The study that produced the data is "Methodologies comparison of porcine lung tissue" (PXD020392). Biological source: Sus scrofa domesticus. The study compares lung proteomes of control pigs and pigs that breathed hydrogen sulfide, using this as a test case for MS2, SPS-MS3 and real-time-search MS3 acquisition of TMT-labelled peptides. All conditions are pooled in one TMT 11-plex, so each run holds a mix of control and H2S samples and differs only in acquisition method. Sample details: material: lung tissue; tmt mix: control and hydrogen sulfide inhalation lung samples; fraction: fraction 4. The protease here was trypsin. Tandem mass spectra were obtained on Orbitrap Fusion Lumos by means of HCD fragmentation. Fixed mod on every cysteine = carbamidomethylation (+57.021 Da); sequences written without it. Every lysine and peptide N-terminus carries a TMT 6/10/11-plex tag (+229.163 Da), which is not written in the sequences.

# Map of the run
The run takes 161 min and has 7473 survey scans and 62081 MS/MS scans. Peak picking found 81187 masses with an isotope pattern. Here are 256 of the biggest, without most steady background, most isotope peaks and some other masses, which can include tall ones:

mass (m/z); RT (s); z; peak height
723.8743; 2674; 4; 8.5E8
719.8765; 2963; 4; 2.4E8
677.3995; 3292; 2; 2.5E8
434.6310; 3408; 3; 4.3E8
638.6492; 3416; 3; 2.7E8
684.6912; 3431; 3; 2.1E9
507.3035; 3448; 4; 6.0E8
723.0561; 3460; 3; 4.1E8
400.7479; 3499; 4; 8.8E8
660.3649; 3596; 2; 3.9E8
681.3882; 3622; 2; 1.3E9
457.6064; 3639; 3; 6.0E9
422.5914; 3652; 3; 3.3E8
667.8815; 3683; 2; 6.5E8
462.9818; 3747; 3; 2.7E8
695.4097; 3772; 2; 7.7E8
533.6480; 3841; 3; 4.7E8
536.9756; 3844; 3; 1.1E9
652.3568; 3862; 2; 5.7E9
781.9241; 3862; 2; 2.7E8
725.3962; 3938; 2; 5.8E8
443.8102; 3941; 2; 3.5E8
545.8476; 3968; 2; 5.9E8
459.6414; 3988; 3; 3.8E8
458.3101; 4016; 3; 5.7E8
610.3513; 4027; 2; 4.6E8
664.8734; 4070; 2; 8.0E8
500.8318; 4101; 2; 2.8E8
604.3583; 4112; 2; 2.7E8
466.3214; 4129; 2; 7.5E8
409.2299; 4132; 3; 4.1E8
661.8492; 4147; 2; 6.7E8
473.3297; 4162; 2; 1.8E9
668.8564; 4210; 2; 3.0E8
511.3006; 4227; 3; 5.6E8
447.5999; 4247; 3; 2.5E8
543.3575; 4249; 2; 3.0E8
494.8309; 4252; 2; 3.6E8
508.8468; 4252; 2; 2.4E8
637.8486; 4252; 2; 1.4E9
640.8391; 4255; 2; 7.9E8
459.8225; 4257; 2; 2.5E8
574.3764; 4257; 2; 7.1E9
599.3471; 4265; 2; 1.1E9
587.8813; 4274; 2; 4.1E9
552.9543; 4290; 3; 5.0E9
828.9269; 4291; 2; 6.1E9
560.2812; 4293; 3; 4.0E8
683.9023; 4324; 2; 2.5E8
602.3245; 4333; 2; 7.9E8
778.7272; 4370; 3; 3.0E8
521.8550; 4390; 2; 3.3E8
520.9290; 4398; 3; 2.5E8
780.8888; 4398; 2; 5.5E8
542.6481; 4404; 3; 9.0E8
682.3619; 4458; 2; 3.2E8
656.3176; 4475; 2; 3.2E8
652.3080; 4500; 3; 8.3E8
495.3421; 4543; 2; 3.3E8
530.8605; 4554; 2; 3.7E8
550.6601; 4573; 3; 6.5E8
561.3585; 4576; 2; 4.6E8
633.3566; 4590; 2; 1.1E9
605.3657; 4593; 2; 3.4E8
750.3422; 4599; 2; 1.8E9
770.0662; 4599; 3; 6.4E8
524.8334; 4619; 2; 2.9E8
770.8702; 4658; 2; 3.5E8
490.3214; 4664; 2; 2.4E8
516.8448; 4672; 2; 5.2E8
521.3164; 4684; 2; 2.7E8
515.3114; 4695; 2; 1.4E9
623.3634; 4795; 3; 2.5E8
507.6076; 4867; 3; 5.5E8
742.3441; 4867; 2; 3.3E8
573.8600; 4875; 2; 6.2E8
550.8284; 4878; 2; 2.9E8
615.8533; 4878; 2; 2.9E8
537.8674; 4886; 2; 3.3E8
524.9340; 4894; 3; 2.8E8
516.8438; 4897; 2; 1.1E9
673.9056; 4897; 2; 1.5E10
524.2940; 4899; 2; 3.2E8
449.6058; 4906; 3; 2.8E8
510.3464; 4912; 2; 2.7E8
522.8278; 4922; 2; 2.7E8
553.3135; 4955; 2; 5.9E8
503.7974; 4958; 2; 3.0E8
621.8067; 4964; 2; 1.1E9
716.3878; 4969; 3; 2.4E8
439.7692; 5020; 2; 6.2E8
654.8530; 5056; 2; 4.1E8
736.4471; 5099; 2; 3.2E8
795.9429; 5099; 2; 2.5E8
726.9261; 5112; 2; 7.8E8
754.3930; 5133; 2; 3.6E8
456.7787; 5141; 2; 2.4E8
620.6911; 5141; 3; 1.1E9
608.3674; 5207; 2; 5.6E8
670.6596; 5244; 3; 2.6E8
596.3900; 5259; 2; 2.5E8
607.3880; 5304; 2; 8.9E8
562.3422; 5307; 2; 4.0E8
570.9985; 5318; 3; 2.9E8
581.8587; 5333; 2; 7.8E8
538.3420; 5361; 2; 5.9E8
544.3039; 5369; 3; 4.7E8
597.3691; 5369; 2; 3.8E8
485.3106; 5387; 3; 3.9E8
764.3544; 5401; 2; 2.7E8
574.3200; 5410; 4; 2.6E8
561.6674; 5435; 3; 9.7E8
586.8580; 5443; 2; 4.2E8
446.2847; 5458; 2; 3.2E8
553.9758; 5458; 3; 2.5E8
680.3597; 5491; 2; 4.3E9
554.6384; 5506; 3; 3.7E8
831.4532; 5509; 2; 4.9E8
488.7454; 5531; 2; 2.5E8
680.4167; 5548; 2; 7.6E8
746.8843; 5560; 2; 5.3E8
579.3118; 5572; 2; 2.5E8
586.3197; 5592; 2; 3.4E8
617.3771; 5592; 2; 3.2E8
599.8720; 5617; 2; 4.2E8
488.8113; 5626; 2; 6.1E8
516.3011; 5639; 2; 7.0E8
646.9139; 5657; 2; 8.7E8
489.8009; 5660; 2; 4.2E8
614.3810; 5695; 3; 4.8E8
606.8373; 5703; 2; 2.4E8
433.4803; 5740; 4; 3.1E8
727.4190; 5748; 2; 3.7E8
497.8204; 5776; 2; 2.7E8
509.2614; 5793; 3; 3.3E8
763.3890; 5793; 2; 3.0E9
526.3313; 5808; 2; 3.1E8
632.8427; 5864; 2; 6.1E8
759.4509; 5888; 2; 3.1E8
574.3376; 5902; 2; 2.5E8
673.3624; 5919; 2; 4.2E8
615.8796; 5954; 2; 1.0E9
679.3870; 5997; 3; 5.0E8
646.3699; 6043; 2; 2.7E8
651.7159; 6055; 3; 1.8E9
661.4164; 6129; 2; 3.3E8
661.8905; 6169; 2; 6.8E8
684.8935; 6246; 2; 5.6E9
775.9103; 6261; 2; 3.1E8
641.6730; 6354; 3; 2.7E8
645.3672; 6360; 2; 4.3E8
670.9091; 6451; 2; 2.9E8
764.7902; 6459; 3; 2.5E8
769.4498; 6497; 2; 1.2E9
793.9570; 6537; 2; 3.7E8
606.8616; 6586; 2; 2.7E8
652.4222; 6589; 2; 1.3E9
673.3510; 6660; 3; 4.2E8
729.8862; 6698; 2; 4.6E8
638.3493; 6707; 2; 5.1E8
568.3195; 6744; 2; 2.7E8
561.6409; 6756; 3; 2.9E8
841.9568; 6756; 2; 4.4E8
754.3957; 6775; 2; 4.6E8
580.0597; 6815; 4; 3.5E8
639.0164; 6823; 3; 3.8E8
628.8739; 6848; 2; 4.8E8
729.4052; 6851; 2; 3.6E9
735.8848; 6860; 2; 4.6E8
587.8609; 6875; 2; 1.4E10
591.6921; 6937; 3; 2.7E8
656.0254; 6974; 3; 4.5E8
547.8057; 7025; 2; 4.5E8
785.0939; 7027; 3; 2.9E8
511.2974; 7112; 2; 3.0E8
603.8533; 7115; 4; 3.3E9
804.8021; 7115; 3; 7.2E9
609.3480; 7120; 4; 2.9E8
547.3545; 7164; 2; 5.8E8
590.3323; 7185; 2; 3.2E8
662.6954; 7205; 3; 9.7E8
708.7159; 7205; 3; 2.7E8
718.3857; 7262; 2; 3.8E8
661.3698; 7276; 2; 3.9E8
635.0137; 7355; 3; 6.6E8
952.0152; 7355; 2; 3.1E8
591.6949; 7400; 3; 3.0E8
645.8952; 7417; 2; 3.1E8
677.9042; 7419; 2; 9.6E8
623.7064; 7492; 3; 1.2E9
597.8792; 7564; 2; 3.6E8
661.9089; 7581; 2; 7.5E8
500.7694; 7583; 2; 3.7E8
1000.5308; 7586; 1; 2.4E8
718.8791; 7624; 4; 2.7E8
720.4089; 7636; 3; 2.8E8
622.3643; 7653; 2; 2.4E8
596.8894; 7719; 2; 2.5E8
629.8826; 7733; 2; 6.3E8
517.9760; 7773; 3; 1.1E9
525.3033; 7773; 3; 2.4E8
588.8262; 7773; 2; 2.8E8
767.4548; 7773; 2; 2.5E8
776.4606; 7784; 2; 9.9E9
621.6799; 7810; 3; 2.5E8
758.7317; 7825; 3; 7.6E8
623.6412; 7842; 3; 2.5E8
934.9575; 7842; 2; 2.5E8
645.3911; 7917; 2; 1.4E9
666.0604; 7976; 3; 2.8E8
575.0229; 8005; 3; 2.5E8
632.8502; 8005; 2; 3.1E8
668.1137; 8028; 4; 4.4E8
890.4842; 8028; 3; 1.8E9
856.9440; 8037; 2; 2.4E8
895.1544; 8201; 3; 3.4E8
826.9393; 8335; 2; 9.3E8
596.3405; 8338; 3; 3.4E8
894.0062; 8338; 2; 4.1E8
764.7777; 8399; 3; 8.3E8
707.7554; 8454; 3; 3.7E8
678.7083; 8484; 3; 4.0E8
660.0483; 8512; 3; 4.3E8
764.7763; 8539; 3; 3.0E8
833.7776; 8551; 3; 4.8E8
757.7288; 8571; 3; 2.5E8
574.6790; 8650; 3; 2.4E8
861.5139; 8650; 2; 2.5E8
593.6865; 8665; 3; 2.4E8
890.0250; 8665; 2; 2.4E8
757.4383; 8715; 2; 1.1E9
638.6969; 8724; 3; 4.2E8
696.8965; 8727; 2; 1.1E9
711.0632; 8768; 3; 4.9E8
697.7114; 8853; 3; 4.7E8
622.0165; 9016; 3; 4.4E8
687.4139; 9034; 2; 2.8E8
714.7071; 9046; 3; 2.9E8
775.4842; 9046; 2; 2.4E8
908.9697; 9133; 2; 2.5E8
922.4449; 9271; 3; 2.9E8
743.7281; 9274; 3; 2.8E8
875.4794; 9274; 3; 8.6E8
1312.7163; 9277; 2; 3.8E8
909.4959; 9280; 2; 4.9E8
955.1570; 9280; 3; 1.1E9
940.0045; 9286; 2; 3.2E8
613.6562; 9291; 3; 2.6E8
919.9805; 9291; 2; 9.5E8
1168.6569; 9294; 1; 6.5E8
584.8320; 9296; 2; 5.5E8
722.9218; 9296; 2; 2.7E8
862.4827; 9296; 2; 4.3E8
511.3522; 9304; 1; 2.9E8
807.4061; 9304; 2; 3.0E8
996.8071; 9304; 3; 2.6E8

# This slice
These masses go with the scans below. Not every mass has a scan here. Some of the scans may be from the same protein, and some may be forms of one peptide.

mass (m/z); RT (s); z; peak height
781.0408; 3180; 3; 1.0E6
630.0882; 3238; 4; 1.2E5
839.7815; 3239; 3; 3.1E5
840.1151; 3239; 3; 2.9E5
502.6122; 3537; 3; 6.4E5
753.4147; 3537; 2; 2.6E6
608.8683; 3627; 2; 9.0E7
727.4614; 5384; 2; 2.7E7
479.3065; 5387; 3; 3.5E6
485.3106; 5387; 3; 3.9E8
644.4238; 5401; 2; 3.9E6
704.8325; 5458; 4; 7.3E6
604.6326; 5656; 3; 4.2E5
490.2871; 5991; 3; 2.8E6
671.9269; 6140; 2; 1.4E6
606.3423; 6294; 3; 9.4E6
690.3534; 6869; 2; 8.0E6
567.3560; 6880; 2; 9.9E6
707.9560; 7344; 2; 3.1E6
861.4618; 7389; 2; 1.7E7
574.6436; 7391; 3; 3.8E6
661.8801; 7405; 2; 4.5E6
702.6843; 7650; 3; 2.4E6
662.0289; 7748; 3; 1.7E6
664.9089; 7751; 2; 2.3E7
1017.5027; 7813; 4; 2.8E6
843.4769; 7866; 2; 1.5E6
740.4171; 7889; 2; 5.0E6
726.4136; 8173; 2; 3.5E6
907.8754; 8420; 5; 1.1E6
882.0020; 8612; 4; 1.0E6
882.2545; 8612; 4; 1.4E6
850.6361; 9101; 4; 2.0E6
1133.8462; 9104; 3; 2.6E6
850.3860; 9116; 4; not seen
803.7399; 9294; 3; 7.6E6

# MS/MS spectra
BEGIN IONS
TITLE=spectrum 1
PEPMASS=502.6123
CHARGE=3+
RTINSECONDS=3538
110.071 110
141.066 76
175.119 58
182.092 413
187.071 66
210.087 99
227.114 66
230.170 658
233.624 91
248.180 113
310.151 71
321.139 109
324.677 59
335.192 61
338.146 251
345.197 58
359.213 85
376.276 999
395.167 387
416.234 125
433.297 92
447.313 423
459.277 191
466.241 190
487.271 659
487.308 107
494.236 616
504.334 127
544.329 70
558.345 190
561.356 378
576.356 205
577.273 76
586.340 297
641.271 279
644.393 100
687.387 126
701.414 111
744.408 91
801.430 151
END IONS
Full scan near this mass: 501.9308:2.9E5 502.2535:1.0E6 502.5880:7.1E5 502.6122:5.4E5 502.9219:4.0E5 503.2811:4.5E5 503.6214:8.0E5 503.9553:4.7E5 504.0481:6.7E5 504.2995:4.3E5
Best candidate: EGAVTGGEEAK (confidence 0.99)
Source protein: Down syndrome cell adhesion molecule (CHD2, A0A0B8RW01)
Ion assignments: {"y1": 376.276, "y2": 447.313, "y3": 576.356, "b1": 359.213, "b2": 416.234, "b3": 487.271, "b4": 586.340, "b5": 687.387, "b6": 744.408, "b7": 801.430, "y3-H2O": 558.345, "a3": 459.277, "internal-GE": 187.071, "cleaved tag": 230.170}

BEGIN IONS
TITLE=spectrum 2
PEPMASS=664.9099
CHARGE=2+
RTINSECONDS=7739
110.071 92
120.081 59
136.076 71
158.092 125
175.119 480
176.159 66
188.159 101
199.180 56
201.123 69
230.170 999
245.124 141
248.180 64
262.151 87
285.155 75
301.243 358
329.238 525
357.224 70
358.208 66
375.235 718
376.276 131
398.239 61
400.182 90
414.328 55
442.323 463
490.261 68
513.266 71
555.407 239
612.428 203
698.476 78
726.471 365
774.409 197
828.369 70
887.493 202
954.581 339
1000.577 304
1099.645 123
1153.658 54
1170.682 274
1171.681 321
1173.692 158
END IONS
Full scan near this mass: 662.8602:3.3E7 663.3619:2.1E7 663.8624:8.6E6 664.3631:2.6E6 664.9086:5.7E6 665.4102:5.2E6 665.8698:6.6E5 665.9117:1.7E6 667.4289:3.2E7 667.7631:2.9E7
Best candidate: VLIGNIDLSR (confidence 0.99)
Source protein: Xaa-Pro aminopeptidase 2 (XPNPEP2, Q95333)
Ion assignments: {"y1": 175.119, "y2": 262.151, "y3": 375.235, "y4": 490.261, "y7": 774.409, "y8": 887.493, "y9": 1000.577, "b1": 329.238, "b2": 442.323, "b3": 555.407, "b4": 612.428, "b5": 726.471, "b7": 954.581, "y1-NH3": 158.092, "y2-NH3": 245.124, "y3-H2O": 357.224, "y3-NH3": 358.208, "a1": 301.243, "a2": 414.328, "a5": 698.476, "internal-LS": 201.123, "internal-IGN": 285.155, "internal-LIGN": 398.239, "internal-GNID": 400.182, "cleaved tag": 230.170}

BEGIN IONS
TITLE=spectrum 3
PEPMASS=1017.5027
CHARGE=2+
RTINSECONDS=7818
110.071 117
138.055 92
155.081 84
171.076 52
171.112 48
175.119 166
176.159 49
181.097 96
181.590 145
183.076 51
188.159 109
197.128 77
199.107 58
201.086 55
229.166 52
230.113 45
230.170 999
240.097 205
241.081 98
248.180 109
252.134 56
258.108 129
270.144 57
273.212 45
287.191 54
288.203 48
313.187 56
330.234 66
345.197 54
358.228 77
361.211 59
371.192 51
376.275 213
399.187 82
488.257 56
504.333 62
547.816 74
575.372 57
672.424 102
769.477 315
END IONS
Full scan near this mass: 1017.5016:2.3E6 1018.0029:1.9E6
Best candidate: none found

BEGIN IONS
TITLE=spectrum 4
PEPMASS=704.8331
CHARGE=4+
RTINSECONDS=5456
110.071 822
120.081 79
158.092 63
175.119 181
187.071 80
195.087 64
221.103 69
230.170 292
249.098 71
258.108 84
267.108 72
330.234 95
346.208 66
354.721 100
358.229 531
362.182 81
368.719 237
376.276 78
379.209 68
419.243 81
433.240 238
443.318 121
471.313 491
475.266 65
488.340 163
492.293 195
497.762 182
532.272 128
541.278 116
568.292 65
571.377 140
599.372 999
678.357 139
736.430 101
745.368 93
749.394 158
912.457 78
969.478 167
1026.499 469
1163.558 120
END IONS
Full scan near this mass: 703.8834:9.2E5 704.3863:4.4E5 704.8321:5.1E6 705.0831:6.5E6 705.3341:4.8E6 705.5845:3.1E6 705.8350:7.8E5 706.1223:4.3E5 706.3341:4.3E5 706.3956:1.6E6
Best candidate: QIQHEESAEGEADHGGYAGELGFR (confidence 0.99)
Source protein: Ubiquitin recognition factor in ER-associated degradation protein 1 (UFD1, A0A8D1CHY6)
Ion assignments: {"y1": 175.119, "y3": 379.209, "y4": 492.293, "y6": 678.357, "y7": 749.394, "y8": 912.457, "y9": 969.478, "y10": 1026.499, "y11": 1163.558, "b1": 358.229, "b2": 471.313, "b3": 599.372, "b4": 736.430, "b4²⁺": 368.719, "b5²⁺": 433.240, "b6²⁺": 497.762, "b7²⁺": 541.278, "y1-NH3": 158.092, "y3-NH3": 362.182, "y4-NH3": 475.266, "b7-H2O²⁺": 532.272, "a1": 330.234, "a2": 443.318, "a3": 571.377, "internal-EG": 187.071, "internal-HG": 195.087, "internal-HE-H2O": 249.098, "internal-AEG": 258.108, "internal-HE": 267.108, "imm H": 110.071, "imm F": 120.081, "cleaved tag": 230.170}

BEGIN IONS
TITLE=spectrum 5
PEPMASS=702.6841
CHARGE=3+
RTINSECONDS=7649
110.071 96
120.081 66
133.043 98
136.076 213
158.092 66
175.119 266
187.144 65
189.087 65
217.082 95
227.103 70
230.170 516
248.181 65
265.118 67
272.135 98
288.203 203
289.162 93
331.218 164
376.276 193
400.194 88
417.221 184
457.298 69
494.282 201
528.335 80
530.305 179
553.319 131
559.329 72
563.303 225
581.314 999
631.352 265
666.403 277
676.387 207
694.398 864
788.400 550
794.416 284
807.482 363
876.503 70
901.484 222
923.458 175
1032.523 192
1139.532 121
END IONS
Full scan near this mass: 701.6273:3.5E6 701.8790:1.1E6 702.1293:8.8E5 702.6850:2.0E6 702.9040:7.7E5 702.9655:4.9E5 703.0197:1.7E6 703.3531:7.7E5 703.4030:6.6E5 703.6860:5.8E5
Best candidate: TYSILCSEEYTIQNR (confidence 0.99)
Source protein: Cohesin subunit SA (STAG1, A0A8D1R9M5)
Ion assignments: {"y1": 175.119, "y2": 289.162, "y3": 417.221, "y4": 530.305, "y5": 631.352, "y6": 794.416, "y7": 923.458, "y9": 1139.532, "b1": 331.218, "b2": 494.282, "b3": 581.314, "b4": 694.398, "b5": 807.482, "y1-NH3": 158.092, "y2-NH3": 272.135, "y3-NH3": 400.194, "b3-H2O": 563.303, "b4-H2O": 676.387, "a3": 553.319, "a4": 666.403, "internal-SE-CO": 189.087, "internal-SE": 217.082, "internal-YT": 265.118, "imm C(cam)": 133.043, "imm Y": 136.076, "cleaved tag": 230.170}

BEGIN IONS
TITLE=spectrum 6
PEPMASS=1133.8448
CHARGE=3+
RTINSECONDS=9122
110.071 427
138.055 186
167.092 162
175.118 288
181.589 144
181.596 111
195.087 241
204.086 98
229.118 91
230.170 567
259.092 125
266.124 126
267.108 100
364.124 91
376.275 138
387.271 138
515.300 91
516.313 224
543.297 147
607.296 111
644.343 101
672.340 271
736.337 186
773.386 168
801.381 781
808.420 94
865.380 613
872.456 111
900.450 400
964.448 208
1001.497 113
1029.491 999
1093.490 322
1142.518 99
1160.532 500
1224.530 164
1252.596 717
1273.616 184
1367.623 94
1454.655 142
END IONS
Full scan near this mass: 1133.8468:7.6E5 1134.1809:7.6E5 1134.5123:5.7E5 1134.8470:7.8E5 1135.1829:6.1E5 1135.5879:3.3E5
Best candidate: M(ox)TEEEVEMLVAGHEDSN(deam)GCINYEELVR (confidence 0.98)
Source protein: Isoform Smooth muscle of Myosin light polypeptide 6 (MYL6, P60662-2) (or a close relative)
Ion assignments: {"y1": 175.118, "y3": 387.271, "y4": 516.313, "y6": 808.420, "y10": 1252.596, "y11": 1367.623, "y12": 1454.655, "b3": 607.296, "b4": 736.337, "b5": 865.380, "b6": 964.448, "b7": 1093.490, "b8": 1224.530, "b3-CH4SO": 543.297, "b4-CH4SO": 672.340, "b5-CH4SO": 801.381, "b6-CH4SO": 900.450, "b7-CH4SO": 1029.491, "b8-CH4SO": 1160.532, "b9-CH4SO": 1273.616, "internal-AGH": 266.124, "imm H": 110.071, "cleaved tag": 230.170}

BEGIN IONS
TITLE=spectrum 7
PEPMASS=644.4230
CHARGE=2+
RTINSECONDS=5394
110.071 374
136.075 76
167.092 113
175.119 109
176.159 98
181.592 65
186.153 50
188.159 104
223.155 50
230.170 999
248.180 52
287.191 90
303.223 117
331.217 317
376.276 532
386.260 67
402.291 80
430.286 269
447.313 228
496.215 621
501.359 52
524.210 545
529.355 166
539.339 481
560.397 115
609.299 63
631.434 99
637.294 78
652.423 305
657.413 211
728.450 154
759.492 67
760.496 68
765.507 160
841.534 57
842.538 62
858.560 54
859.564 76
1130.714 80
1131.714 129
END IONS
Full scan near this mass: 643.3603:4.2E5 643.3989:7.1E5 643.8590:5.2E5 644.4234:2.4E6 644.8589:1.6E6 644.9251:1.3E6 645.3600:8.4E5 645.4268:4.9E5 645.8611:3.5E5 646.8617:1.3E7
Best candidate: TVVQAIAK (confidence 0.99)
Source protein: Metalloreductase STEAP4 (STEAP4, F1CNZ4)
Ion assignments: {"y1": 376.276, "y2": 447.313, "y3": 560.397, "y4": 631.434, "y5": 759.492, "y6": 858.560, "b1": 331.217, "b2": 430.286, "b3": 529.355, "b4": 657.413, "b5": 728.450, "b6": 841.534, "a1": 303.223, "a2": 402.291, "a3": 501.359, "cleaved tag": 230.170}

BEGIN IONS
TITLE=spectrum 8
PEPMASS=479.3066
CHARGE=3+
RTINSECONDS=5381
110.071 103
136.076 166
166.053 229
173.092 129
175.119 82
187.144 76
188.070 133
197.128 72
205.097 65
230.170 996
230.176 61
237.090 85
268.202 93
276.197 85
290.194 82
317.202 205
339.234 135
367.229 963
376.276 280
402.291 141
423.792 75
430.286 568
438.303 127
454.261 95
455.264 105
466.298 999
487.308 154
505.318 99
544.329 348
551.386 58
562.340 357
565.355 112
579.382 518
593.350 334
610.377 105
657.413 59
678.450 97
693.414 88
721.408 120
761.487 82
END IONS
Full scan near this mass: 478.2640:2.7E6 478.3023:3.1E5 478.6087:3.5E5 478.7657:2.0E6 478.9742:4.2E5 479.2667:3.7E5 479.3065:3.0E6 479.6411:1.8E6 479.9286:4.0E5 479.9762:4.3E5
Best candidate: HVLVT(-h2o)LGEK (confidence 0.60); or HVLVTLGE(-h2o)K (confidence 0.10); or none of these (confidence 0.30)
These differ only in where the modification sits.
Source protein: Isoform Smooth muscle of Myosin light polypeptide 6 (MYL6, P60662-2) (or a close relative), if the peptide is right
Ion assignments for the first candidate: {"y1": 376.276, "y2": 505.318, "y3": 562.340, "b1": 367.229, "b2": 466.298, "b3": 579.382, "b3²⁺": 290.194, "b4": 678.450, "b5": 761.487, "y2-H2O": 487.308, "y3-H2O": 544.329, "y4-H2O": 657.413, "a1": 339.234, "a2": 438.303, "a3": 551.386, "internal-T(-h2o)L": 197.128, "imm H": 110.071, "cleaved tag": 230.170}

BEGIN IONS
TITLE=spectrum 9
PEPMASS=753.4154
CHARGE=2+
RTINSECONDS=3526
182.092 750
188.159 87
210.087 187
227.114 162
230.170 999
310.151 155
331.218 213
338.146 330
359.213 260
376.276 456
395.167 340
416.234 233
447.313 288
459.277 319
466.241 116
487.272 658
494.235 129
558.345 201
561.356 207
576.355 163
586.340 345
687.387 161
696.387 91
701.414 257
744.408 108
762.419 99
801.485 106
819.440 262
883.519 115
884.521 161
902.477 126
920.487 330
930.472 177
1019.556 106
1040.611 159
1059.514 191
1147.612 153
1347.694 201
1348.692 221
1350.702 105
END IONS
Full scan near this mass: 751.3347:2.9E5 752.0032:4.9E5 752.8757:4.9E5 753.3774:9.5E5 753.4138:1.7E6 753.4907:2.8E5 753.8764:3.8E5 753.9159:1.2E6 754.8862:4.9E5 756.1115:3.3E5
Same neutral mass as scan 1, at another charge and at about the same time. Shared peaks include scan 1's b2, b3, b4, b5, b6, y1, y2 and y3.
Best candidate: EGAVTGGEEAK (confidence 0.99)
Source protein: Down syndrome cell adhesion molecule (CHD2, A0A0B8RW01)
Ion assignments: {"y1": 376.276, "y2": 447.313, "y3": 576.355, "y5": 762.419, "y6": 819.440, "y7": 920.487, "y8": 1019.556, "y10": 1147.612, "b1": 359.213, "b2": 416.234, "b3": 487.272, "b4": 586.340, "b5": 687.387, "b6": 744.408, "b8": 930.472, "b9": 1059.514, "y3-H2O": 558.345, "y7-H2O": 902.477, "a1": 331.218, "a3": 459.277, "cleaved tag": 230.170}

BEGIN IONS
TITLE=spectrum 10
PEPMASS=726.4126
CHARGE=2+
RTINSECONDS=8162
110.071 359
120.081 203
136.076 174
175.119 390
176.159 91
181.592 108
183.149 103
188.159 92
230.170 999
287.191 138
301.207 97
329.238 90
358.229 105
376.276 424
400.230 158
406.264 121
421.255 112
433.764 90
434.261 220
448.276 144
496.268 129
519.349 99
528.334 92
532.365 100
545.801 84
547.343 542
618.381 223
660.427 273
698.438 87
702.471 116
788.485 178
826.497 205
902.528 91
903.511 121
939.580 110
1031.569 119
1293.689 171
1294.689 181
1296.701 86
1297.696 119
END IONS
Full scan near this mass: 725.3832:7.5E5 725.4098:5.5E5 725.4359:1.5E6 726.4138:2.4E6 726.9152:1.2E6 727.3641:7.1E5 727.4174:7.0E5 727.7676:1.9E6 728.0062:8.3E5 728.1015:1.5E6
Best candidate: GFLLQNEFVR (confidence 0.99)
Source protein: Mucolipin TRP cation channel 1 (MCOLN1, A0A8W4F9X6)
Ion assignments: {"y1": 175.119, "y3": 421.255, "b1": 287.191, "b2": 434.261, "b3": 547.343, "b4": 660.427, "b5": 788.485, "b6": 902.528, "b7": 1031.569, "a2": 406.264, "a3": 519.349, "imm F": 120.081, "cleaved tag": 230.170}

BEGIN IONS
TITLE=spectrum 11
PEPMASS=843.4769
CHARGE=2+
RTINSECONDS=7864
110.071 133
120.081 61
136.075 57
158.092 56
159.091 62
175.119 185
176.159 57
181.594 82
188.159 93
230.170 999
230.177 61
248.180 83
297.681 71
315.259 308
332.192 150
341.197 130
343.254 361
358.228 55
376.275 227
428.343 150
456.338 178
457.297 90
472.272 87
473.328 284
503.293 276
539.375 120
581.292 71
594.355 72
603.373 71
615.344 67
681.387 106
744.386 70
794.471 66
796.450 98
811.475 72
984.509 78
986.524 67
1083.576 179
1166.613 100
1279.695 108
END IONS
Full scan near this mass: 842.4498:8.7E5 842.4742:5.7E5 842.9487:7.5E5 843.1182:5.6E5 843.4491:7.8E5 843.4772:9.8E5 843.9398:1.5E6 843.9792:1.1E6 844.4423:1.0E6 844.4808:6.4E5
Best candidate: IIM(ox)PPSALDQLSR (confidence 0.99)
Source protein: Ubiquitin recognition factor in ER-associated degradation protein 1 (UFD1, A0A8D1CHY6)
Ion assignments: {"y1": 175.119, "y4": 503.293, "y9": 986.524, "y10": 1083.576, "b1": 343.254, "b2": 456.338, "b3": 603.373, "y1-NH3": 158.092, "y11-CH4SO": 1166.613, "y12-CH4SO": 1279.695, "b3-CH4SO": 539.375, "a1": 315.259, "a2": 428.343, "p-CH4SO²⁺": 811.475, "internal-PPSALD": 581.292, "cleaved tag": 230.170}

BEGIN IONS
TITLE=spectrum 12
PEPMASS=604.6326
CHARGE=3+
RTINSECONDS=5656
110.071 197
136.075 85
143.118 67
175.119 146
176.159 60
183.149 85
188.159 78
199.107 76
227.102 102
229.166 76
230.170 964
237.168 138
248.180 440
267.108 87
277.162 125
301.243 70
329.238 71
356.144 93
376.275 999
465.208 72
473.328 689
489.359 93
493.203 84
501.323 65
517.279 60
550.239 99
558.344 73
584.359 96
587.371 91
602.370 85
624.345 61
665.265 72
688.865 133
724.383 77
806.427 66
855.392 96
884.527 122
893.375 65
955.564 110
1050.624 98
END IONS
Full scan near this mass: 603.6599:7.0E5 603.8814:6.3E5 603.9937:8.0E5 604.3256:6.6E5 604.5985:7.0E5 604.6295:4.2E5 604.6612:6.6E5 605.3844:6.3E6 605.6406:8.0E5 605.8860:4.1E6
Best candidate: TLGTM(ox)GLEVDCQSR (confidence 0.99)
Source protein: Glycoprotein IX platelet (A0A8D1BWE3)
Ion assignments: {"y1": 175.119, "y4": 550.239, "y5": 665.265, "y7": 893.375, "b3": 501.323, "b4": 602.370, "b6": 806.427, "y4-NH3²⁺": 267.108, "b4-H2O": 584.359, "a3": 473.328, "cleaved tag": 230.170}

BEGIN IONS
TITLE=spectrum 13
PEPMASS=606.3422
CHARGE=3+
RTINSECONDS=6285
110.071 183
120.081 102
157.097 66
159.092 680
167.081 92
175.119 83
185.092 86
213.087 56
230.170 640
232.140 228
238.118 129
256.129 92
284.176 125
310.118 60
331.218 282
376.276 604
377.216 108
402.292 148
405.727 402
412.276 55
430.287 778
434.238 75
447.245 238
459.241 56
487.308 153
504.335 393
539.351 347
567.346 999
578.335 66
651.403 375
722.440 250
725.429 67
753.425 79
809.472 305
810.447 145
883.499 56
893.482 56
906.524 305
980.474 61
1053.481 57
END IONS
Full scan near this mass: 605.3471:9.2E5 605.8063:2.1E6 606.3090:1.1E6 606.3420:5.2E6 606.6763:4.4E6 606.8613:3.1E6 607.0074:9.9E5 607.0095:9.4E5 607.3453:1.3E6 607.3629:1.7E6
Best candidate: TVHWGTPSAFQK (confidence 0.99)
Source protein: Xaa-Pro aminopeptidase 2 (XPNPEP2, Q95333)
Ion assignments: {"y1": 376.276, "y2": 504.335, "y3": 651.403, "y4": 722.440, "y5": 809.472, "y6": 906.524, "b1": 331.218, "b2": 430.287, "b3": 567.346, "b3²⁺": 284.176, "b4": 753.425, "b4²⁺": 377.216, "b5": 810.447, "b5²⁺": 405.727, "y2-NH3": 487.308, "b2-H2O": 412.276, "b6-H2O": 893.482, "b6-H2O²⁺": 447.245, "a2": 402.292, "a3": 539.351, "a4": 725.429, "internal-PS-CO": 157.097, "internal-PS-H2O": 167.081, "internal-PS": 185.092, "internal-GTP-H2O": 238.118, "internal-GTP": 256.129, "imm H": 110.071, "imm F": 120.081, "imm W": 159.092, "cleaved tag": 230.170}

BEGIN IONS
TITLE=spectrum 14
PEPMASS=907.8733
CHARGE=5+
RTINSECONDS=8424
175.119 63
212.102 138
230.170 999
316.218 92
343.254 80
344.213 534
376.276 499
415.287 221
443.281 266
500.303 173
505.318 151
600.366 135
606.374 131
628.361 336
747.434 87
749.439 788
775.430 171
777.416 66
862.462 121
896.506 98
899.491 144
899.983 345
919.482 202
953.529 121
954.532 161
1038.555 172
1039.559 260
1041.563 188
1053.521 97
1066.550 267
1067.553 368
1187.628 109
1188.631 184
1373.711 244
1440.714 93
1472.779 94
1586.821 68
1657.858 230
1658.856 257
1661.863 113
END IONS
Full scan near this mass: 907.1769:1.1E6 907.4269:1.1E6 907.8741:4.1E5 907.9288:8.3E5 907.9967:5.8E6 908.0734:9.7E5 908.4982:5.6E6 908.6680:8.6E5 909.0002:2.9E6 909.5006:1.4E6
Best candidate: LKPGEIDPNPETKPARPDPIDMDEDELEMLSEAR (confidence 0.60); or none of these (confidence 0.40)
Source protein: Cell division cycle 5-like protein (CDC5L, A0A8D1JK34), if the peptide is right
Ion assignments: {"y1": 175.119, "b1": 343.254, "b7²⁺": 606.374, "cleaved tag": 230.170}
Apparently also in the isolation window: NVGQFSGFPFEK, charge 2, m/z 908.00; its peaks: y1 376.276, b2 443.281, b3 500.303, y2 505.318, b4 628.361, y4 749.439, b5 775.430, b6 862.462, y5 896.506, b7 919.482, y6 953.529, b8 1066.550, y8 1187.628

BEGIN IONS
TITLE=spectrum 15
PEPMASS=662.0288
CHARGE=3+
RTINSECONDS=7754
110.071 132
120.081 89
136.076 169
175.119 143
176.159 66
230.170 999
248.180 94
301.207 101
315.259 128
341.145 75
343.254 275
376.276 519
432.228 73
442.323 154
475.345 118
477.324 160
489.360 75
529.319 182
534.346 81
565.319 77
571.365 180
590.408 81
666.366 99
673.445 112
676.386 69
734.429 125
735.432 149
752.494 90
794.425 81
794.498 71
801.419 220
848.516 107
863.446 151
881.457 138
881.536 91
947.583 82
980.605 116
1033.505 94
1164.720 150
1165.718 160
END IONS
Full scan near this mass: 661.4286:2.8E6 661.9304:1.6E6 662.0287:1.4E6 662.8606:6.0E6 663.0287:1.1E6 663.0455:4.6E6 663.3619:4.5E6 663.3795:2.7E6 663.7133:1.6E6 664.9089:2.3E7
Best candidate: LVEDDYSPVM(ox)ITK (confidence 0.99)
Source protein: Xaa-Pro aminopeptidase 2 (XPNPEP2, Q95333)
Ion assignments: {"y1": 376.276, "y2": 477.324, "y3": 590.408, "b1": 343.254, "b2": 442.323, "b3": 571.365, "b5": 801.419, "y4-CH4SO": 673.445, "b7-H2O": 1033.505, "a1": 315.259, "imm Y": 136.076, "cleaved tag": 230.170}

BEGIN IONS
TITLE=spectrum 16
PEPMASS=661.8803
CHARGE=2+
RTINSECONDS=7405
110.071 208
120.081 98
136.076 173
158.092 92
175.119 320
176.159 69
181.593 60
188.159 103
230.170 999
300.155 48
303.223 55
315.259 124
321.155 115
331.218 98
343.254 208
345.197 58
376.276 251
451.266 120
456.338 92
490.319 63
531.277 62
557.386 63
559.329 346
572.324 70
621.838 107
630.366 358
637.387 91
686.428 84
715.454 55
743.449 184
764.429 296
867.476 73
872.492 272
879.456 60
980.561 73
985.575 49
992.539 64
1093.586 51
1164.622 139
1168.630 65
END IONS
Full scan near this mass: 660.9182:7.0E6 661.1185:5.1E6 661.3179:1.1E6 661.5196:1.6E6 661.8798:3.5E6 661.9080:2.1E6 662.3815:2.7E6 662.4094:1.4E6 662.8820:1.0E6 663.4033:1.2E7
Best candidate: TLDAIELYR (confidence 0.99)
Source protein: WD repeat-containing protein 35 (A0A8D0XXX8)
Ion assignments: {"y1": 175.119, "y3": 451.266, "y6": 764.429, "y7": 879.456, "y8": 992.539, "b1": 331.218, "b3": 559.329, "b4": 630.366, "b5": 743.449, "b6": 872.492, "b7": 985.575, "y1-NH3": 158.092, "y2-NH3": 321.155, "a1": 303.223, "a5": 715.454, "internal-LDA": 300.155, "imm Y": 136.076, "cleaved tag": 230.170}

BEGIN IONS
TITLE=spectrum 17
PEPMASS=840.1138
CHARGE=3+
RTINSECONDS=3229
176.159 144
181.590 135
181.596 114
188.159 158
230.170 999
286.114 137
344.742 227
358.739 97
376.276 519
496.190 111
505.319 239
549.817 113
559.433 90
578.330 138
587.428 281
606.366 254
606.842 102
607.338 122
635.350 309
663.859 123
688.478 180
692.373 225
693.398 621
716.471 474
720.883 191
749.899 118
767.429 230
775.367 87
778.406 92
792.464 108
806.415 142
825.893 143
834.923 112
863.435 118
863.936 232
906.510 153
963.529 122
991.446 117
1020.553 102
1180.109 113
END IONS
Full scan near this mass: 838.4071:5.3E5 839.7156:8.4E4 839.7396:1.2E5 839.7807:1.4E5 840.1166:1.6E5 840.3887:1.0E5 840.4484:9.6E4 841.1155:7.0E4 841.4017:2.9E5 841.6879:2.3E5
Best candidate: KEPGGGGGGGGGGGGGGGGVSTEK as its M+1 isotope (confidence 0.99)
Source protein: Zinc finger protein 503 (ZNF503, F1S2F2)
Ion assignments: {"y1": 376.276, "y2": 505.319, "y3": 606.366, "y4": 693.398, "y5": 792.464, "y7": 906.510, "y8": 963.529, "y9": 1020.553, "b1": 587.428, "b2": 716.471, "b2²⁺": 358.739, "b8²⁺": 549.817, "b9²⁺": 578.330, "b10²⁺": 606.842, "b11²⁺": 635.350, "b12²⁺": 663.859, "b13²⁺": 692.373, "b14²⁺": 720.883, "b17²⁺": 806.415, "b18²⁺": 834.923, "b19²⁺": 863.435, "a1": 559.433, "a2": 688.478, "cleaved tag": 230.170, "b10²⁺+i": 607.338, "b19²⁺+i": 863.936}

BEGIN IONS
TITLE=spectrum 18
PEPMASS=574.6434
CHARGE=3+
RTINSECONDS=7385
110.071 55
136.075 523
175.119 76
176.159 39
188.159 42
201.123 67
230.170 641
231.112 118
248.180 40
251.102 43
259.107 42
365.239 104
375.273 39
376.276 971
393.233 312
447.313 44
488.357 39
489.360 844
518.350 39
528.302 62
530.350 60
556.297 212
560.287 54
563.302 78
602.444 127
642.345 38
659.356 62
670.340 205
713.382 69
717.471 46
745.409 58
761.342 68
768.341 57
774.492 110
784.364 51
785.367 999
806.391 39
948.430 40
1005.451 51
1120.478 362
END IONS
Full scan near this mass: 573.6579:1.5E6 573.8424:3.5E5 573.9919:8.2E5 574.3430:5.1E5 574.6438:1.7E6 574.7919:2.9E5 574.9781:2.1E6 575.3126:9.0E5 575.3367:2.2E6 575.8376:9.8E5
Best candidate: YYNDYGDIIK (confidence 0.99)
Source protein: Cohesin subunit SA (STAG1, A0A8D1R9M5)
Ion assignments: {"y1": 376.276, "y2": 489.360, "y3": 602.444, "y4": 717.471, "y5": 774.492, "b1": 393.233, "b2": 556.297, "b3": 670.340, "b4": 785.367, "b5": 948.430, "b6": 1005.451, "b7": 1120.478, "b4-NH3": 768.341, "a1": 365.239, "a2": 528.302, "a3": 642.345, "imm Y": 136.075, "cleaved tag": 230.170}

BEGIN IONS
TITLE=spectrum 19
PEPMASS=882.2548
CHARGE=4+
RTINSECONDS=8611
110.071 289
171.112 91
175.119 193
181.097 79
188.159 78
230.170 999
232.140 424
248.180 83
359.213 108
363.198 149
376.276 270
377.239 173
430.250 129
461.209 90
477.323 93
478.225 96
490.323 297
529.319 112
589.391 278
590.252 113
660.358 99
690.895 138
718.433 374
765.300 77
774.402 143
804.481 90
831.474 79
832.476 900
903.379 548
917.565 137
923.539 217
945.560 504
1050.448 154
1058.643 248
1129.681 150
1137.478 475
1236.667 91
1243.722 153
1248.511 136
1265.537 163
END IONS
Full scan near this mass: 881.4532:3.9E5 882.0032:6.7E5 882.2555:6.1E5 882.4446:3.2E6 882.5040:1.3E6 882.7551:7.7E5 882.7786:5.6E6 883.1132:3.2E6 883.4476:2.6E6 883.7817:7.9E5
Best candidate: EAVMNINKPESLFKPTN(deam)GFLETK as its M+1 isotope (confidence 0.90)
Source protein: Vitamin K-dependent protein S (A0A8D0MVW2)
Ion assignments: {"y1": 376.276, "y2": 477.323, "y6": 923.539, "y9": 1236.667, "b1": 359.213, "b2": 430.250, "b3": 529.319, "b4": 660.358, "b5": 774.402, "cleaved tag": 230.170}

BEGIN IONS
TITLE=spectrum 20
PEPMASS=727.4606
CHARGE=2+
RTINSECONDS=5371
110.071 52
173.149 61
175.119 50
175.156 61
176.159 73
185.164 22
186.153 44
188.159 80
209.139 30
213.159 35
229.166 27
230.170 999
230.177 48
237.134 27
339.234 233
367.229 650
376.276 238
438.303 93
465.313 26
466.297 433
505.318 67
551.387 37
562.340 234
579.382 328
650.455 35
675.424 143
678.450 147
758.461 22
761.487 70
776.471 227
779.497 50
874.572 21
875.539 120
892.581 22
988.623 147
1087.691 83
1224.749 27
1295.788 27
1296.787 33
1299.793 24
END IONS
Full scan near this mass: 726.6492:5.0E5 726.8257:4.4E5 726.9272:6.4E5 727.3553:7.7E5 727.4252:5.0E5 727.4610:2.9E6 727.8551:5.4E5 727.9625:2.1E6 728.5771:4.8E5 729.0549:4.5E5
Best candidate: HVLVTLGEK (confidence 0.99)
Source protein: Isoform Smooth muscle of Myosin light polypeptide 6 (MYL6, P60662-2) (or a close relative)
Ion assignments: {"y1": 376.276, "y2": 505.318, "y3": 562.340, "y4": 675.424, "y5": 776.471, "y6": 875.539, "y7": 988.623, "y8": 1087.691, "b1": 367.229, "b2": 466.297, "b3": 579.382, "b4": 678.450, "b5": 779.497, "b6": 892.581, "y5-H2O": 758.461, "b5-H2O": 761.487, "b6-H2O": 874.572, "a1": 339.234, "a2": 438.303, "a3": 551.387, "a4": 650.455, "internal-VL-CO": 185.164, "internal-VL": 213.159, "imm H": 110.071, "cleaved tag": 230.170}

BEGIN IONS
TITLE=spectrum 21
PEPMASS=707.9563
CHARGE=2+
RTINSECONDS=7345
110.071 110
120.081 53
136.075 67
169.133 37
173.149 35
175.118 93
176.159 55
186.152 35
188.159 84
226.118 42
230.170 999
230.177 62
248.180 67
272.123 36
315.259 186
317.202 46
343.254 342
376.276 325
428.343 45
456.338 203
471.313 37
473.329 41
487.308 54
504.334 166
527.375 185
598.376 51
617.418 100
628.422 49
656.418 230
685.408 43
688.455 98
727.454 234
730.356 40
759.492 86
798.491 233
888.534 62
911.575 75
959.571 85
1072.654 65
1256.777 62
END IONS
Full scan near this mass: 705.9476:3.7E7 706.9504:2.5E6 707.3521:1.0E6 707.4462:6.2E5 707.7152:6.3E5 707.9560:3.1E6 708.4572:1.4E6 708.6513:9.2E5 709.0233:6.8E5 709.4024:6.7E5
Best candidate: LLAEAALQK (confidence 0.99)
Source protein: WD repeat-containing protein 35 (A0A8D0XXX8)
Ion assignments: {"y1": 376.276, "y2": 504.334, "y3": 617.418, "y4": 688.455, "y5": 759.492, "y6": 888.534, "y7": 959.571, "y8": 1072.654, "b1": 343.254, "b2": 456.338, "b3": 527.375, "b4": 656.418, "b5": 727.454, "b6": 798.491, "b7": 911.575, "y2-NH3": 487.308, "a1": 315.259, "a2": 428.343, "a4": 628.422, "internal-AEA": 272.123, "cleaved tag": 230.170}

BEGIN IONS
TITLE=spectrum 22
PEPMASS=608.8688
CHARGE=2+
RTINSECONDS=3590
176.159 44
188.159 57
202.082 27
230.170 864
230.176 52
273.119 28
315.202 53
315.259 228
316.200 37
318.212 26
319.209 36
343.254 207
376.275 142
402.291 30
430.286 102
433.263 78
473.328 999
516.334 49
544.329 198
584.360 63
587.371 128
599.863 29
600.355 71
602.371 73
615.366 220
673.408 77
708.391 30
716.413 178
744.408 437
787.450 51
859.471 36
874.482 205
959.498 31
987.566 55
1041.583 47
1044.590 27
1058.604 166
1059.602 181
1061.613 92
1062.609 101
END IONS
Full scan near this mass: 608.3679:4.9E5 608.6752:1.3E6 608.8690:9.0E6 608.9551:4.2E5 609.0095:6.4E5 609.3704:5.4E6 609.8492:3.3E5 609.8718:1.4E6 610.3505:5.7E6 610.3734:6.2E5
Best candidate: ISNAEPK (confidence 0.99)
Source protein: TAR DNA-binding protein 43 (A0A4X1W8J3)
Ion assignments: {"y1": 376.275, "y2": 473.328, "y3": 602.371, "y4": 673.408, "y5": 787.450, "y6": 874.482, "b1": 343.254, "b2": 430.286, "b3": 544.329, "b4": 615.366, "b5": 744.408, "y3-H2O": 584.360, "a1": 315.259, "a2": 402.291, "a3": 516.334, "a4": 587.371, "a5": 716.413, "p-H2O²⁺": 599.863, "p-NH3²⁺": 600.355, "internal-SN": 202.082, "internal-SNA": 273.119, "cleaved tag": 230.170}

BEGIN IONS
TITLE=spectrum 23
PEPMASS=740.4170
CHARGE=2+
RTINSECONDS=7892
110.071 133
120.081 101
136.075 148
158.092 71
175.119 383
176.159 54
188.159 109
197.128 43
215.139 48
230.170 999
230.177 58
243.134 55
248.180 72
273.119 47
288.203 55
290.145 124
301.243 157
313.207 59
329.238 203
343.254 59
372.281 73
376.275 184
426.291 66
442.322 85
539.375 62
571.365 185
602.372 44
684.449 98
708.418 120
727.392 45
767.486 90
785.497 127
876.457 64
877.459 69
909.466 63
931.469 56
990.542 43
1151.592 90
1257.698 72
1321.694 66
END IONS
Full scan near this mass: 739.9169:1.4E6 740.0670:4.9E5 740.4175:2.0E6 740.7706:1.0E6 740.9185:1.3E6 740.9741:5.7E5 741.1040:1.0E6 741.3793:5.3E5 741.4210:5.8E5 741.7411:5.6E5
Best candidate: VIEITIYEDR (confidence 0.99)
Source protein: Golgin subfamily A member 7 (A0A8D1AZ58)
Ion assignments: {"y1": 175.119, "y2": 290.145, "y7": 909.466, "y9": 1151.592, "b1": 329.238, "b2": 442.322, "b3": 571.365, "b4": 684.449, "b5": 785.497, "y1-NH3": 158.092, "y2-NH3": 273.119, "b5-H2O": 767.486, "a1": 301.243, "imm Y": 136.075, "cleaved tag": 230.170}

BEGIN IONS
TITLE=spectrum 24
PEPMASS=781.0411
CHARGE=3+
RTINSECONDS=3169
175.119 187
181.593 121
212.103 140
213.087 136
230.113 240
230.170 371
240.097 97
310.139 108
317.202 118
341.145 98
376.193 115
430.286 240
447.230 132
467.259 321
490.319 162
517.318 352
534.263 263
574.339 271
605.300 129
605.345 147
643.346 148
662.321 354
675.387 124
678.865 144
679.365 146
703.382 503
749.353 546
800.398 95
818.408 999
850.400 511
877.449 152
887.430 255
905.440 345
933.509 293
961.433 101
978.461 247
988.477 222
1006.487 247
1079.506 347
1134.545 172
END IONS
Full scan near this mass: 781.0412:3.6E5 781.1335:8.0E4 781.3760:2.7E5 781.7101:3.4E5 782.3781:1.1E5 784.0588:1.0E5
Best candidate: SLSGEDSTQQTQTSGASASNR (confidence 0.99)
Source protein: E3 ubiquitin-protein ligase RNF115 (RNF115, A0A287B0T0)
Ion assignments: {"y1": 175.119, "y3": 376.193, "y4": 447.230, "y5": 534.263, "y6": 605.300, "y7": 662.321, "y8": 749.353, "y9": 850.400, "y10": 978.461, "y11": 1079.506, "b1": 317.202, "b2": 430.286, "b3": 517.318, "b4": 574.339, "b5": 703.382, "b6": 818.408, "b7": 905.440, "b8": 1006.487, "b9": 1134.545, "y10-NH3": 961.433, "b6-H2O": 800.398, "b7-H2O": 887.430, "b8-H2O": 988.477, "a5": 675.387, "a7": 877.449, "internal-TQ-H2O": 212.103, "internal-TQ": 230.113, "cleaved tag": 230.170}

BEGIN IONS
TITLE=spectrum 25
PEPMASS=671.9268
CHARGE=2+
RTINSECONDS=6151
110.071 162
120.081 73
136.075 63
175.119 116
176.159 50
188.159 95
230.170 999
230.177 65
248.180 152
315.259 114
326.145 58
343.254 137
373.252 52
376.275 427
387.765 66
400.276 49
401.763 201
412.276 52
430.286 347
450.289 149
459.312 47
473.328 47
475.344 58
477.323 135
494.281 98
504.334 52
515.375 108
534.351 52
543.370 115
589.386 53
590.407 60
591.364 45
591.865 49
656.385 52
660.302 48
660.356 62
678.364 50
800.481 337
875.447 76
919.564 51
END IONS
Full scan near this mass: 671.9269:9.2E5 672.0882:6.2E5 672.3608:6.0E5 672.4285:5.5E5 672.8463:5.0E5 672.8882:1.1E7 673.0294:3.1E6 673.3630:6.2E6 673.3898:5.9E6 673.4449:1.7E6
Best candidate: ISIPNNVK (confidence 0.99)
Source protein: WD repeat-containing protein 35 (A0A8D0XXX8)
Ion assignments: {"y1": 376.275, "y2": 475.344, "y3": 589.386, "y5": 800.481, "b1": 343.254, "b2": 430.286, "b3": 543.370, "b2-H2O": 412.276, "a1": 315.259, "a3": 515.375, "internal-PNN": 326.145, "cleaved tag": 230.170}

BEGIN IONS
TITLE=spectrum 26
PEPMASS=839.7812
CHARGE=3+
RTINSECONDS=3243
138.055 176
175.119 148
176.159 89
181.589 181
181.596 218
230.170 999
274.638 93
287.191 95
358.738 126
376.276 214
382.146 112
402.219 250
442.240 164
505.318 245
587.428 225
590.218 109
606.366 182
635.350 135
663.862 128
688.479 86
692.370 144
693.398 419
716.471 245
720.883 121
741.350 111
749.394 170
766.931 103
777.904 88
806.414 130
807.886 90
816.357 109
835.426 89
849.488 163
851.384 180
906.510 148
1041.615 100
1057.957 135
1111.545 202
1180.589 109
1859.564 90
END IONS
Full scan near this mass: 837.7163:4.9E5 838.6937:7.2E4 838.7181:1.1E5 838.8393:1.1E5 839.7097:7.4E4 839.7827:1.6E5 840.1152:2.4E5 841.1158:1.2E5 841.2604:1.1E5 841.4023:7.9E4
Best candidate: KEPGGGGGGGGGGGGGGGGVSTEK (confidence 0.99)
Source protein: Zinc finger protein 503 (ZNF503, F1S2F2)
Ion assignments: {"y1": 376.276, "y2": 505.318, "y3": 606.366, "y4": 693.398, "y6": 849.488, "y7": 906.510, "b1": 587.428, "b2": 716.471, "b2²⁺": 358.738, "b7": 1041.615, "b11²⁺": 635.350, "b12²⁺": 663.862, "b13²⁺": 692.370, "b14²⁺": 720.883, "b15²⁺": 749.394, "b16²⁺": 777.904, "b17²⁺": 806.414, "a2": 688.479, "cleaved tag": 230.170}

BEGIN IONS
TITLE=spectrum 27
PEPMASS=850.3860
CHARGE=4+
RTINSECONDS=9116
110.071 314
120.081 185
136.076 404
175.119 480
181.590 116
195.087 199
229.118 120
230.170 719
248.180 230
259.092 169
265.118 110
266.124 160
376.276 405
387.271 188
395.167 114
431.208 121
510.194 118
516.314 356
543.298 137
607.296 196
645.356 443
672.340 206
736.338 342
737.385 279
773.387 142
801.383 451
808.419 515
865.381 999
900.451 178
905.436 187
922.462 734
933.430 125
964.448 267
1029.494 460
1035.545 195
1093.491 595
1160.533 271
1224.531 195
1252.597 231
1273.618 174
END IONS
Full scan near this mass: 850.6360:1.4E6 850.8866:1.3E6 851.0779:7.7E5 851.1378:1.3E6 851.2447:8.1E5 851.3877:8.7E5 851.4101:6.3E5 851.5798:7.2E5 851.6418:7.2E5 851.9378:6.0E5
Relative to scan 6, the neutral mass is about 1.00 Da lighter. The peaks in common include scan 6's b6, b7, b8, y1, y3, y4, y6 and y10.
Best candidate: M(ox)TEEEVEMLVAGHEDSNGCINYEELVR (confidence 0.90)
Source protein: Isoform Smooth muscle of Myosin light polypeptide 6 (MYL6, P60662-2) (or a close relative)
Ion assignments: {"y1": 175.119, "y3": 387.271, "y4": 516.314, "y5": 645.356, "y6": 808.419, "y7": 922.462, "y8": 1035.545, "y10": 1252.597, "b3": 607.296, "b4": 736.338, "b5": 865.381, "b6": 964.448, "b7": 1093.491, "b8": 1224.531, "y7-NH3": 905.436, "b3-CH4SO": 543.298, "b4-CH4SO": 672.340, "b5-CH4SO": 801.383, "b6-CH4SO": 900.451, "b7-CH4SO": 1029.494, "b8-CH4SO": 1160.533, "b9-CH4SO": 1273.618, "internal-GH": 195.087, "internal-EV": 229.118, "internal-EE": 259.092, "internal-AGH": 266.124, "internal-AGHE": 395.167, "imm H": 110.071, "imm Y": 136.076, "cleaved tag": 230.170}

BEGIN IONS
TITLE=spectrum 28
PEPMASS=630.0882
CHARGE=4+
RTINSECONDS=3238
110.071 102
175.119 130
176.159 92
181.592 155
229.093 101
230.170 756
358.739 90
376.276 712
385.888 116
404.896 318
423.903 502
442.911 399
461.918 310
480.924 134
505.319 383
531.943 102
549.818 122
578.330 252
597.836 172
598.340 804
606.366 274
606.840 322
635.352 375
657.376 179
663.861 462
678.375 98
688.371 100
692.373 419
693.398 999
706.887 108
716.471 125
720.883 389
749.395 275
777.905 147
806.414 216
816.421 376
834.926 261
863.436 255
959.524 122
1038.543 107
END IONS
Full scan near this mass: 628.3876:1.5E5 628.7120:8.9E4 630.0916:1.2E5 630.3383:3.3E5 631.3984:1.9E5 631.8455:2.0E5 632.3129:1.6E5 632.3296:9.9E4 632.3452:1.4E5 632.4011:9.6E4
The same neutral mass as scan 26, at another charge and at about the same time. The peaks in common include scan 26's b14²⁺, b15²⁺, b16²⁺, b17²⁺, y1, y2, y3 and y4.
Best candidate: KEPGGGGGGGGGGGGGGGGVSTEK (confidence 0.99)
Source protein: Zinc finger protein 503 (ZNF503, F1S2F2)
Ion assignments: {"y1": 376.276, "y2": 505.319, "y3": 606.366, "y4": 693.398, "b2": 716.471, "b2²⁺": 358.739, "b8²⁺": 549.818, "b9²⁺": 578.330, "b10²⁺": 606.840, "b11²⁺": 635.352, "b12²⁺": 663.861, "b13²⁺": 692.373, "b14²⁺": 720.883, "b15²⁺": 749.395, "b16²⁺": 777.905, "b17²⁺": 806.414, "b18²⁺": 834.926, "b19²⁺": 863.436, "b10-H2O²⁺": 597.836, "internal-GGGG": 229.093, "cleaved tag": 230.170}

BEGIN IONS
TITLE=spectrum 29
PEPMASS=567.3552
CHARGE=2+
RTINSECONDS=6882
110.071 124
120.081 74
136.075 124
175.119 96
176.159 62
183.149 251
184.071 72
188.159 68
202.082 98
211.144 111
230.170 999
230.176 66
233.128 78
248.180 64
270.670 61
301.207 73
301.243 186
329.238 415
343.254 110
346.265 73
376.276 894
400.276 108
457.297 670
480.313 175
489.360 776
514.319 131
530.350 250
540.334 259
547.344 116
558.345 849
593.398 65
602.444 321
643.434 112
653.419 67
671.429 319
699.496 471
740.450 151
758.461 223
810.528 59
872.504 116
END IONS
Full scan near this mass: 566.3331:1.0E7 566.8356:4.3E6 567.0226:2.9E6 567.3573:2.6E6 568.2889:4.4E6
Best candidate: VGAGFPK (confidence 0.30); or none of these (confidence 0.70)
Source protein: ATP-dependent DNA helicase (RECQL5, A0A8D1FRE5), if the peptide is right
Ion assignments: {"y1": 376.276, "b1": 329.238, "b3": 457.297, "b4": 514.319, "a1": 301.243, "p-H2O²⁺": 558.345, "imm F": 120.081, "cleaved tag": 230.170}
Apparently also in the isolation window: VQTLSNQPLLK, charge 3, m/z 567.02; its peaks: y2 489.360, y3 602.444, b4 671.429, y4 699.496, b5 758.461, b6 872.504

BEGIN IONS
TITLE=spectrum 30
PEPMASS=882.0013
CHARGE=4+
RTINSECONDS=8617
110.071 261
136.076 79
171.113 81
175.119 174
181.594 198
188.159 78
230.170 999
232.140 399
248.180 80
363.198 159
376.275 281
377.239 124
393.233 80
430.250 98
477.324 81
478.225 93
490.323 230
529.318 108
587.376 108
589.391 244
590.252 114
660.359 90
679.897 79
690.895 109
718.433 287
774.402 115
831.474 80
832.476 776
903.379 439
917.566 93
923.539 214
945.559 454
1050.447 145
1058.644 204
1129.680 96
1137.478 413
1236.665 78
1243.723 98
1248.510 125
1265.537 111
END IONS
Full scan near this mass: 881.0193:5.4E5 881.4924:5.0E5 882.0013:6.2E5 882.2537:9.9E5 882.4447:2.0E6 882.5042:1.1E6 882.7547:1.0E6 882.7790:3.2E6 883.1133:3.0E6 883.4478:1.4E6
Best candidate: EAVMNINKPESLFKPTN(deam)GFLETK (confidence 0.85); or none of these (confidence 0.15)
Source protein: Vitamin K-dependent protein S (A0A8D0MVW2)
Ion assignments: {"y1": 376.275, "y2": 477.324, "y6": 923.539, "y9": 1236.665, "b2": 430.250, "b3": 529.318, "b4": 660.359, "b5": 774.402, "b8²⁺": 679.897, "cleaved tag": 230.170}

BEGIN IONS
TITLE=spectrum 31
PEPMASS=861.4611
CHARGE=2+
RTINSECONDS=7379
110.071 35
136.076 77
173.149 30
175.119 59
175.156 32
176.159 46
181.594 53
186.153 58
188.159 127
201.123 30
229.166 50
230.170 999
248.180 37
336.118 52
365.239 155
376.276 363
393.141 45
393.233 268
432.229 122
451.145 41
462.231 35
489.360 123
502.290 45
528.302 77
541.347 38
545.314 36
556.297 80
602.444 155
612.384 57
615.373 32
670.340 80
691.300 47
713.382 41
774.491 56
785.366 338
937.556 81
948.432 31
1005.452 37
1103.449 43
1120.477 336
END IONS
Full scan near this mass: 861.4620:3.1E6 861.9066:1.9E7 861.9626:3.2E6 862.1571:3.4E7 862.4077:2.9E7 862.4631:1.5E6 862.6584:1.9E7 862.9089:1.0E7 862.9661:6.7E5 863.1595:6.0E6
The same neutral mass as scan 18, in a different charge state and at about the same time. Shared peaks include scan 18's b4, b5, b6, b7, y1, y2, y3 and y5.
Best candidate: YYNDYGDIIK (confidence 0.99)
Source protein: Cohesin subunit SA (STAG1, A0A8D1R9M5)
Ion assignments: {"y1": 376.276, "y2": 489.360, "y3": 602.444, "y5": 774.491, "y6": 937.556, "b1": 393.233, "b2": 556.297, "b3": 670.340, "b4": 785.366, "b5": 948.432, "b6": 1005.452, "b7": 1120.477, "b7-NH3": 1103.449, "a1": 365.239, "a2": 528.302, "internal-DYG": 336.118, "internal-YND": 393.141, "internal-DYGD": 451.145, "imm Y": 136.076, "cleaved tag": 230.170}

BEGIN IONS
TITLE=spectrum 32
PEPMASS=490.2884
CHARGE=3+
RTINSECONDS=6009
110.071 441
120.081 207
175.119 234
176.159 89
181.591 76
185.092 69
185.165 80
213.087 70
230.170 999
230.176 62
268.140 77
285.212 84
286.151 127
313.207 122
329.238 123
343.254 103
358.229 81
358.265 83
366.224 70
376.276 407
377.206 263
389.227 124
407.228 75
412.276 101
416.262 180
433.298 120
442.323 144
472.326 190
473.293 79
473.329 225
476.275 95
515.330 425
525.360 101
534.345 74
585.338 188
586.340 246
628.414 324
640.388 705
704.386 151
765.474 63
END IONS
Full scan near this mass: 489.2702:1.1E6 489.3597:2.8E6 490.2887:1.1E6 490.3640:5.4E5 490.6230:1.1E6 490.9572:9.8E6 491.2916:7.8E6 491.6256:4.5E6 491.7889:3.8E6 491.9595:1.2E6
Best candidate: M(ox)VLDHLVIQR (confidence 0.99)
Source protein: Down syndrome cell adhesion molecule (CHD2, A0A0B8RW01)
Ion assignments: {"y1": 175.119, "y3": 416.262, "y4": 515.330, "y5": 628.414, "y6": 765.474, "b1": 377.206, "b2": 476.275, "b4": 704.386, "y2-NH3": 286.151, "b2-CH4SO": 412.276, "b3-CH4SO": 525.360, "b4-CH4SO": 640.388, "imm H": 110.071, "cleaved tag": 230.170}

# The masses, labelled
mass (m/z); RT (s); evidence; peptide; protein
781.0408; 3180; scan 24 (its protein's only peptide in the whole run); SLSGEDSTQQTQTSGASASNR; RNF115 (rests on one peptide)
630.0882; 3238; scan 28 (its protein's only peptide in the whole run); KEPGGGGGGGGGGGGGGGGVSTEK; ZNF503 (rests on one peptide)
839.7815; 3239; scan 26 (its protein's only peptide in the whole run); KEPGGGGGGGGGGGGGGGGVSTEK; ZNF503 (rests on one peptide)
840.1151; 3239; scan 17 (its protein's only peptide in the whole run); KEPGGGGGGGGGGGGGGGGVSTEK as its M+1 isotope; ZNF503 (rests on one peptide)
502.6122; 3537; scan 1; EGAVTGGEEAK; CHD2
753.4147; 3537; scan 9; EGAVTGGEEAK; CHD2
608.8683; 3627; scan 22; ISNAEPK; TAR DNA-binding protein 43 (A0A4X1W8J3)
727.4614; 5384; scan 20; HVLVTLGEK; MYL6 (or a close relative)
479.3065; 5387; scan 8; HVLVT(-h2o)LGEK (uncertain); MYL6 (or a close relative), if the peptide is right
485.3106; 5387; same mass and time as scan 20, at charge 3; HVLVTLGEK; MYL6 (or a close relative)
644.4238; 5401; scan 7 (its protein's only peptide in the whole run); TVVQAIAK; STEAP4 (rests on one peptide)
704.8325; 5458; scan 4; QIQHEESAEGEADHGGYAGELGFR; UFD1
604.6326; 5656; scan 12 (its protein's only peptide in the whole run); TLGTM(ox)GLEVDCQSR; Glycoprotein IX platelet (A0A8D1BWE3) (rests on one peptide)
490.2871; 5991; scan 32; M(ox)VLDHLVIQR; CHD2
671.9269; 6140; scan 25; ISIPNNVK; WD repeat-containing protein 35 (A0A8D0XXX8)
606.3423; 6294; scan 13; TVHWGTPSAFQK; XPNPEP2
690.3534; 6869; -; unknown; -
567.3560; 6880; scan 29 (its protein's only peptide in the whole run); VGAGFPK (only a guess); RECQL5, if the peptide is right (rests on one peptide)
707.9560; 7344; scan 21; LLAEAALQK; WD repeat-containing protein 35 (A0A8D0XXX8)
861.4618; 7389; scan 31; YYNDYGDIIK; STAG1
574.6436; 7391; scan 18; YYNDYGDIIK; STAG1
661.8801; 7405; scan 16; TLDAIELYR; WD repeat-containing protein 35 (A0A8D0XXX8)
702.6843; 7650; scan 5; TYSILCSEEYTIQNR; STAG1
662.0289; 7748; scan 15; LVEDDYSPVM(ox)ITK; XPNPEP2
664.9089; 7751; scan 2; VLIGNIDLSR; XPNPEP2
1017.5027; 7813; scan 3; unknown; -
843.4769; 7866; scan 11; IIM(ox)PPSALDQLSR; UFD1
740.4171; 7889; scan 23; VIEITIYEDR; Golgin subfamily A member 7 (A0A8D1AZ58)
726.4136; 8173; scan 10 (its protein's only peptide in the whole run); GFLLQNEFVR; MCOLN1 (rests on one peptide)
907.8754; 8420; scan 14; LKPGEIDPNPETKPARPDPIDMDEDELEMLSEAR (uncertain); CDC5L, if the peptide is right
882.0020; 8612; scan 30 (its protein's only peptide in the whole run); EAVMNINKPESLFKPTN(deam)GFLETK; Vitamin K-dependent protein S (A0A8D0MVW2) (rests on one peptide)
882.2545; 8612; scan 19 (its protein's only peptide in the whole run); EAVMNINKPESLFKPTN(deam)GFLETK as its M+1 isotope; Vitamin K-dependent protein S (A0A8D0MVW2) (rests on one peptide)
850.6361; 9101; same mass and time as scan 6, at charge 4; M(ox)TEEEVEMLVAGHEDSN(deam)GCINYEELVR; MYL6 (or a close relative)
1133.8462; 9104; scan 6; M(ox)TEEEVEMLVAGHEDSN(deam)GCINYEELVR; MYL6 (or a close relative)
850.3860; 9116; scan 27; M(ox)TEEEVEMLVAGHEDSNGCINYEELVR; MYL6 (or a close relative)
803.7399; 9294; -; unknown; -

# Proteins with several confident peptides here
- Scans 1, 9 and 32: 2 peptides of Down syndrome cell adhesion molecule (CHD2, A0A0B8RW01). These scans cover residues 933-942 and 1328-1338 of its 1828 residues.
- Scans 2, 13 and 15: 3 peptides of Xaa-Pro aminopeptidase 2 (XPNPEP2, Q95333). These scans cover residues 341-353, 464-475 and 481-490 of its 673 residues.
- Scans 4 and 11: 2 peptides of Ubiquitin recognition factor in ER-associated degradation protein 1 (UFD1, A0A8D1CHY6). These scans cover residues 46-58 and 203-226 of its 340 residues.
- Scans 5, 18 and 31: 2 peptides of Cohesin subunit SA (STAG1, A0A8D1R9M5). These scans cover residues 687-701 and 944-953 of its 1306 residues.
- Scans 6, 20 and 27: 2 peptides of Isoform Smooth muscle of Myosin light polypeptide 6 (MYL6, P60662-2). These scans cover residues 111-146 of its 151 residues. Each could also come from a close relative. Scan 8 may belong here too.
- Scans 16, 21 and 25: 3 peptides of WD repeat-containing protein 35 (A0A8D0XXX8). These scans cover residues 78-85, 770-778 and 999-1007 of its 1203 residues.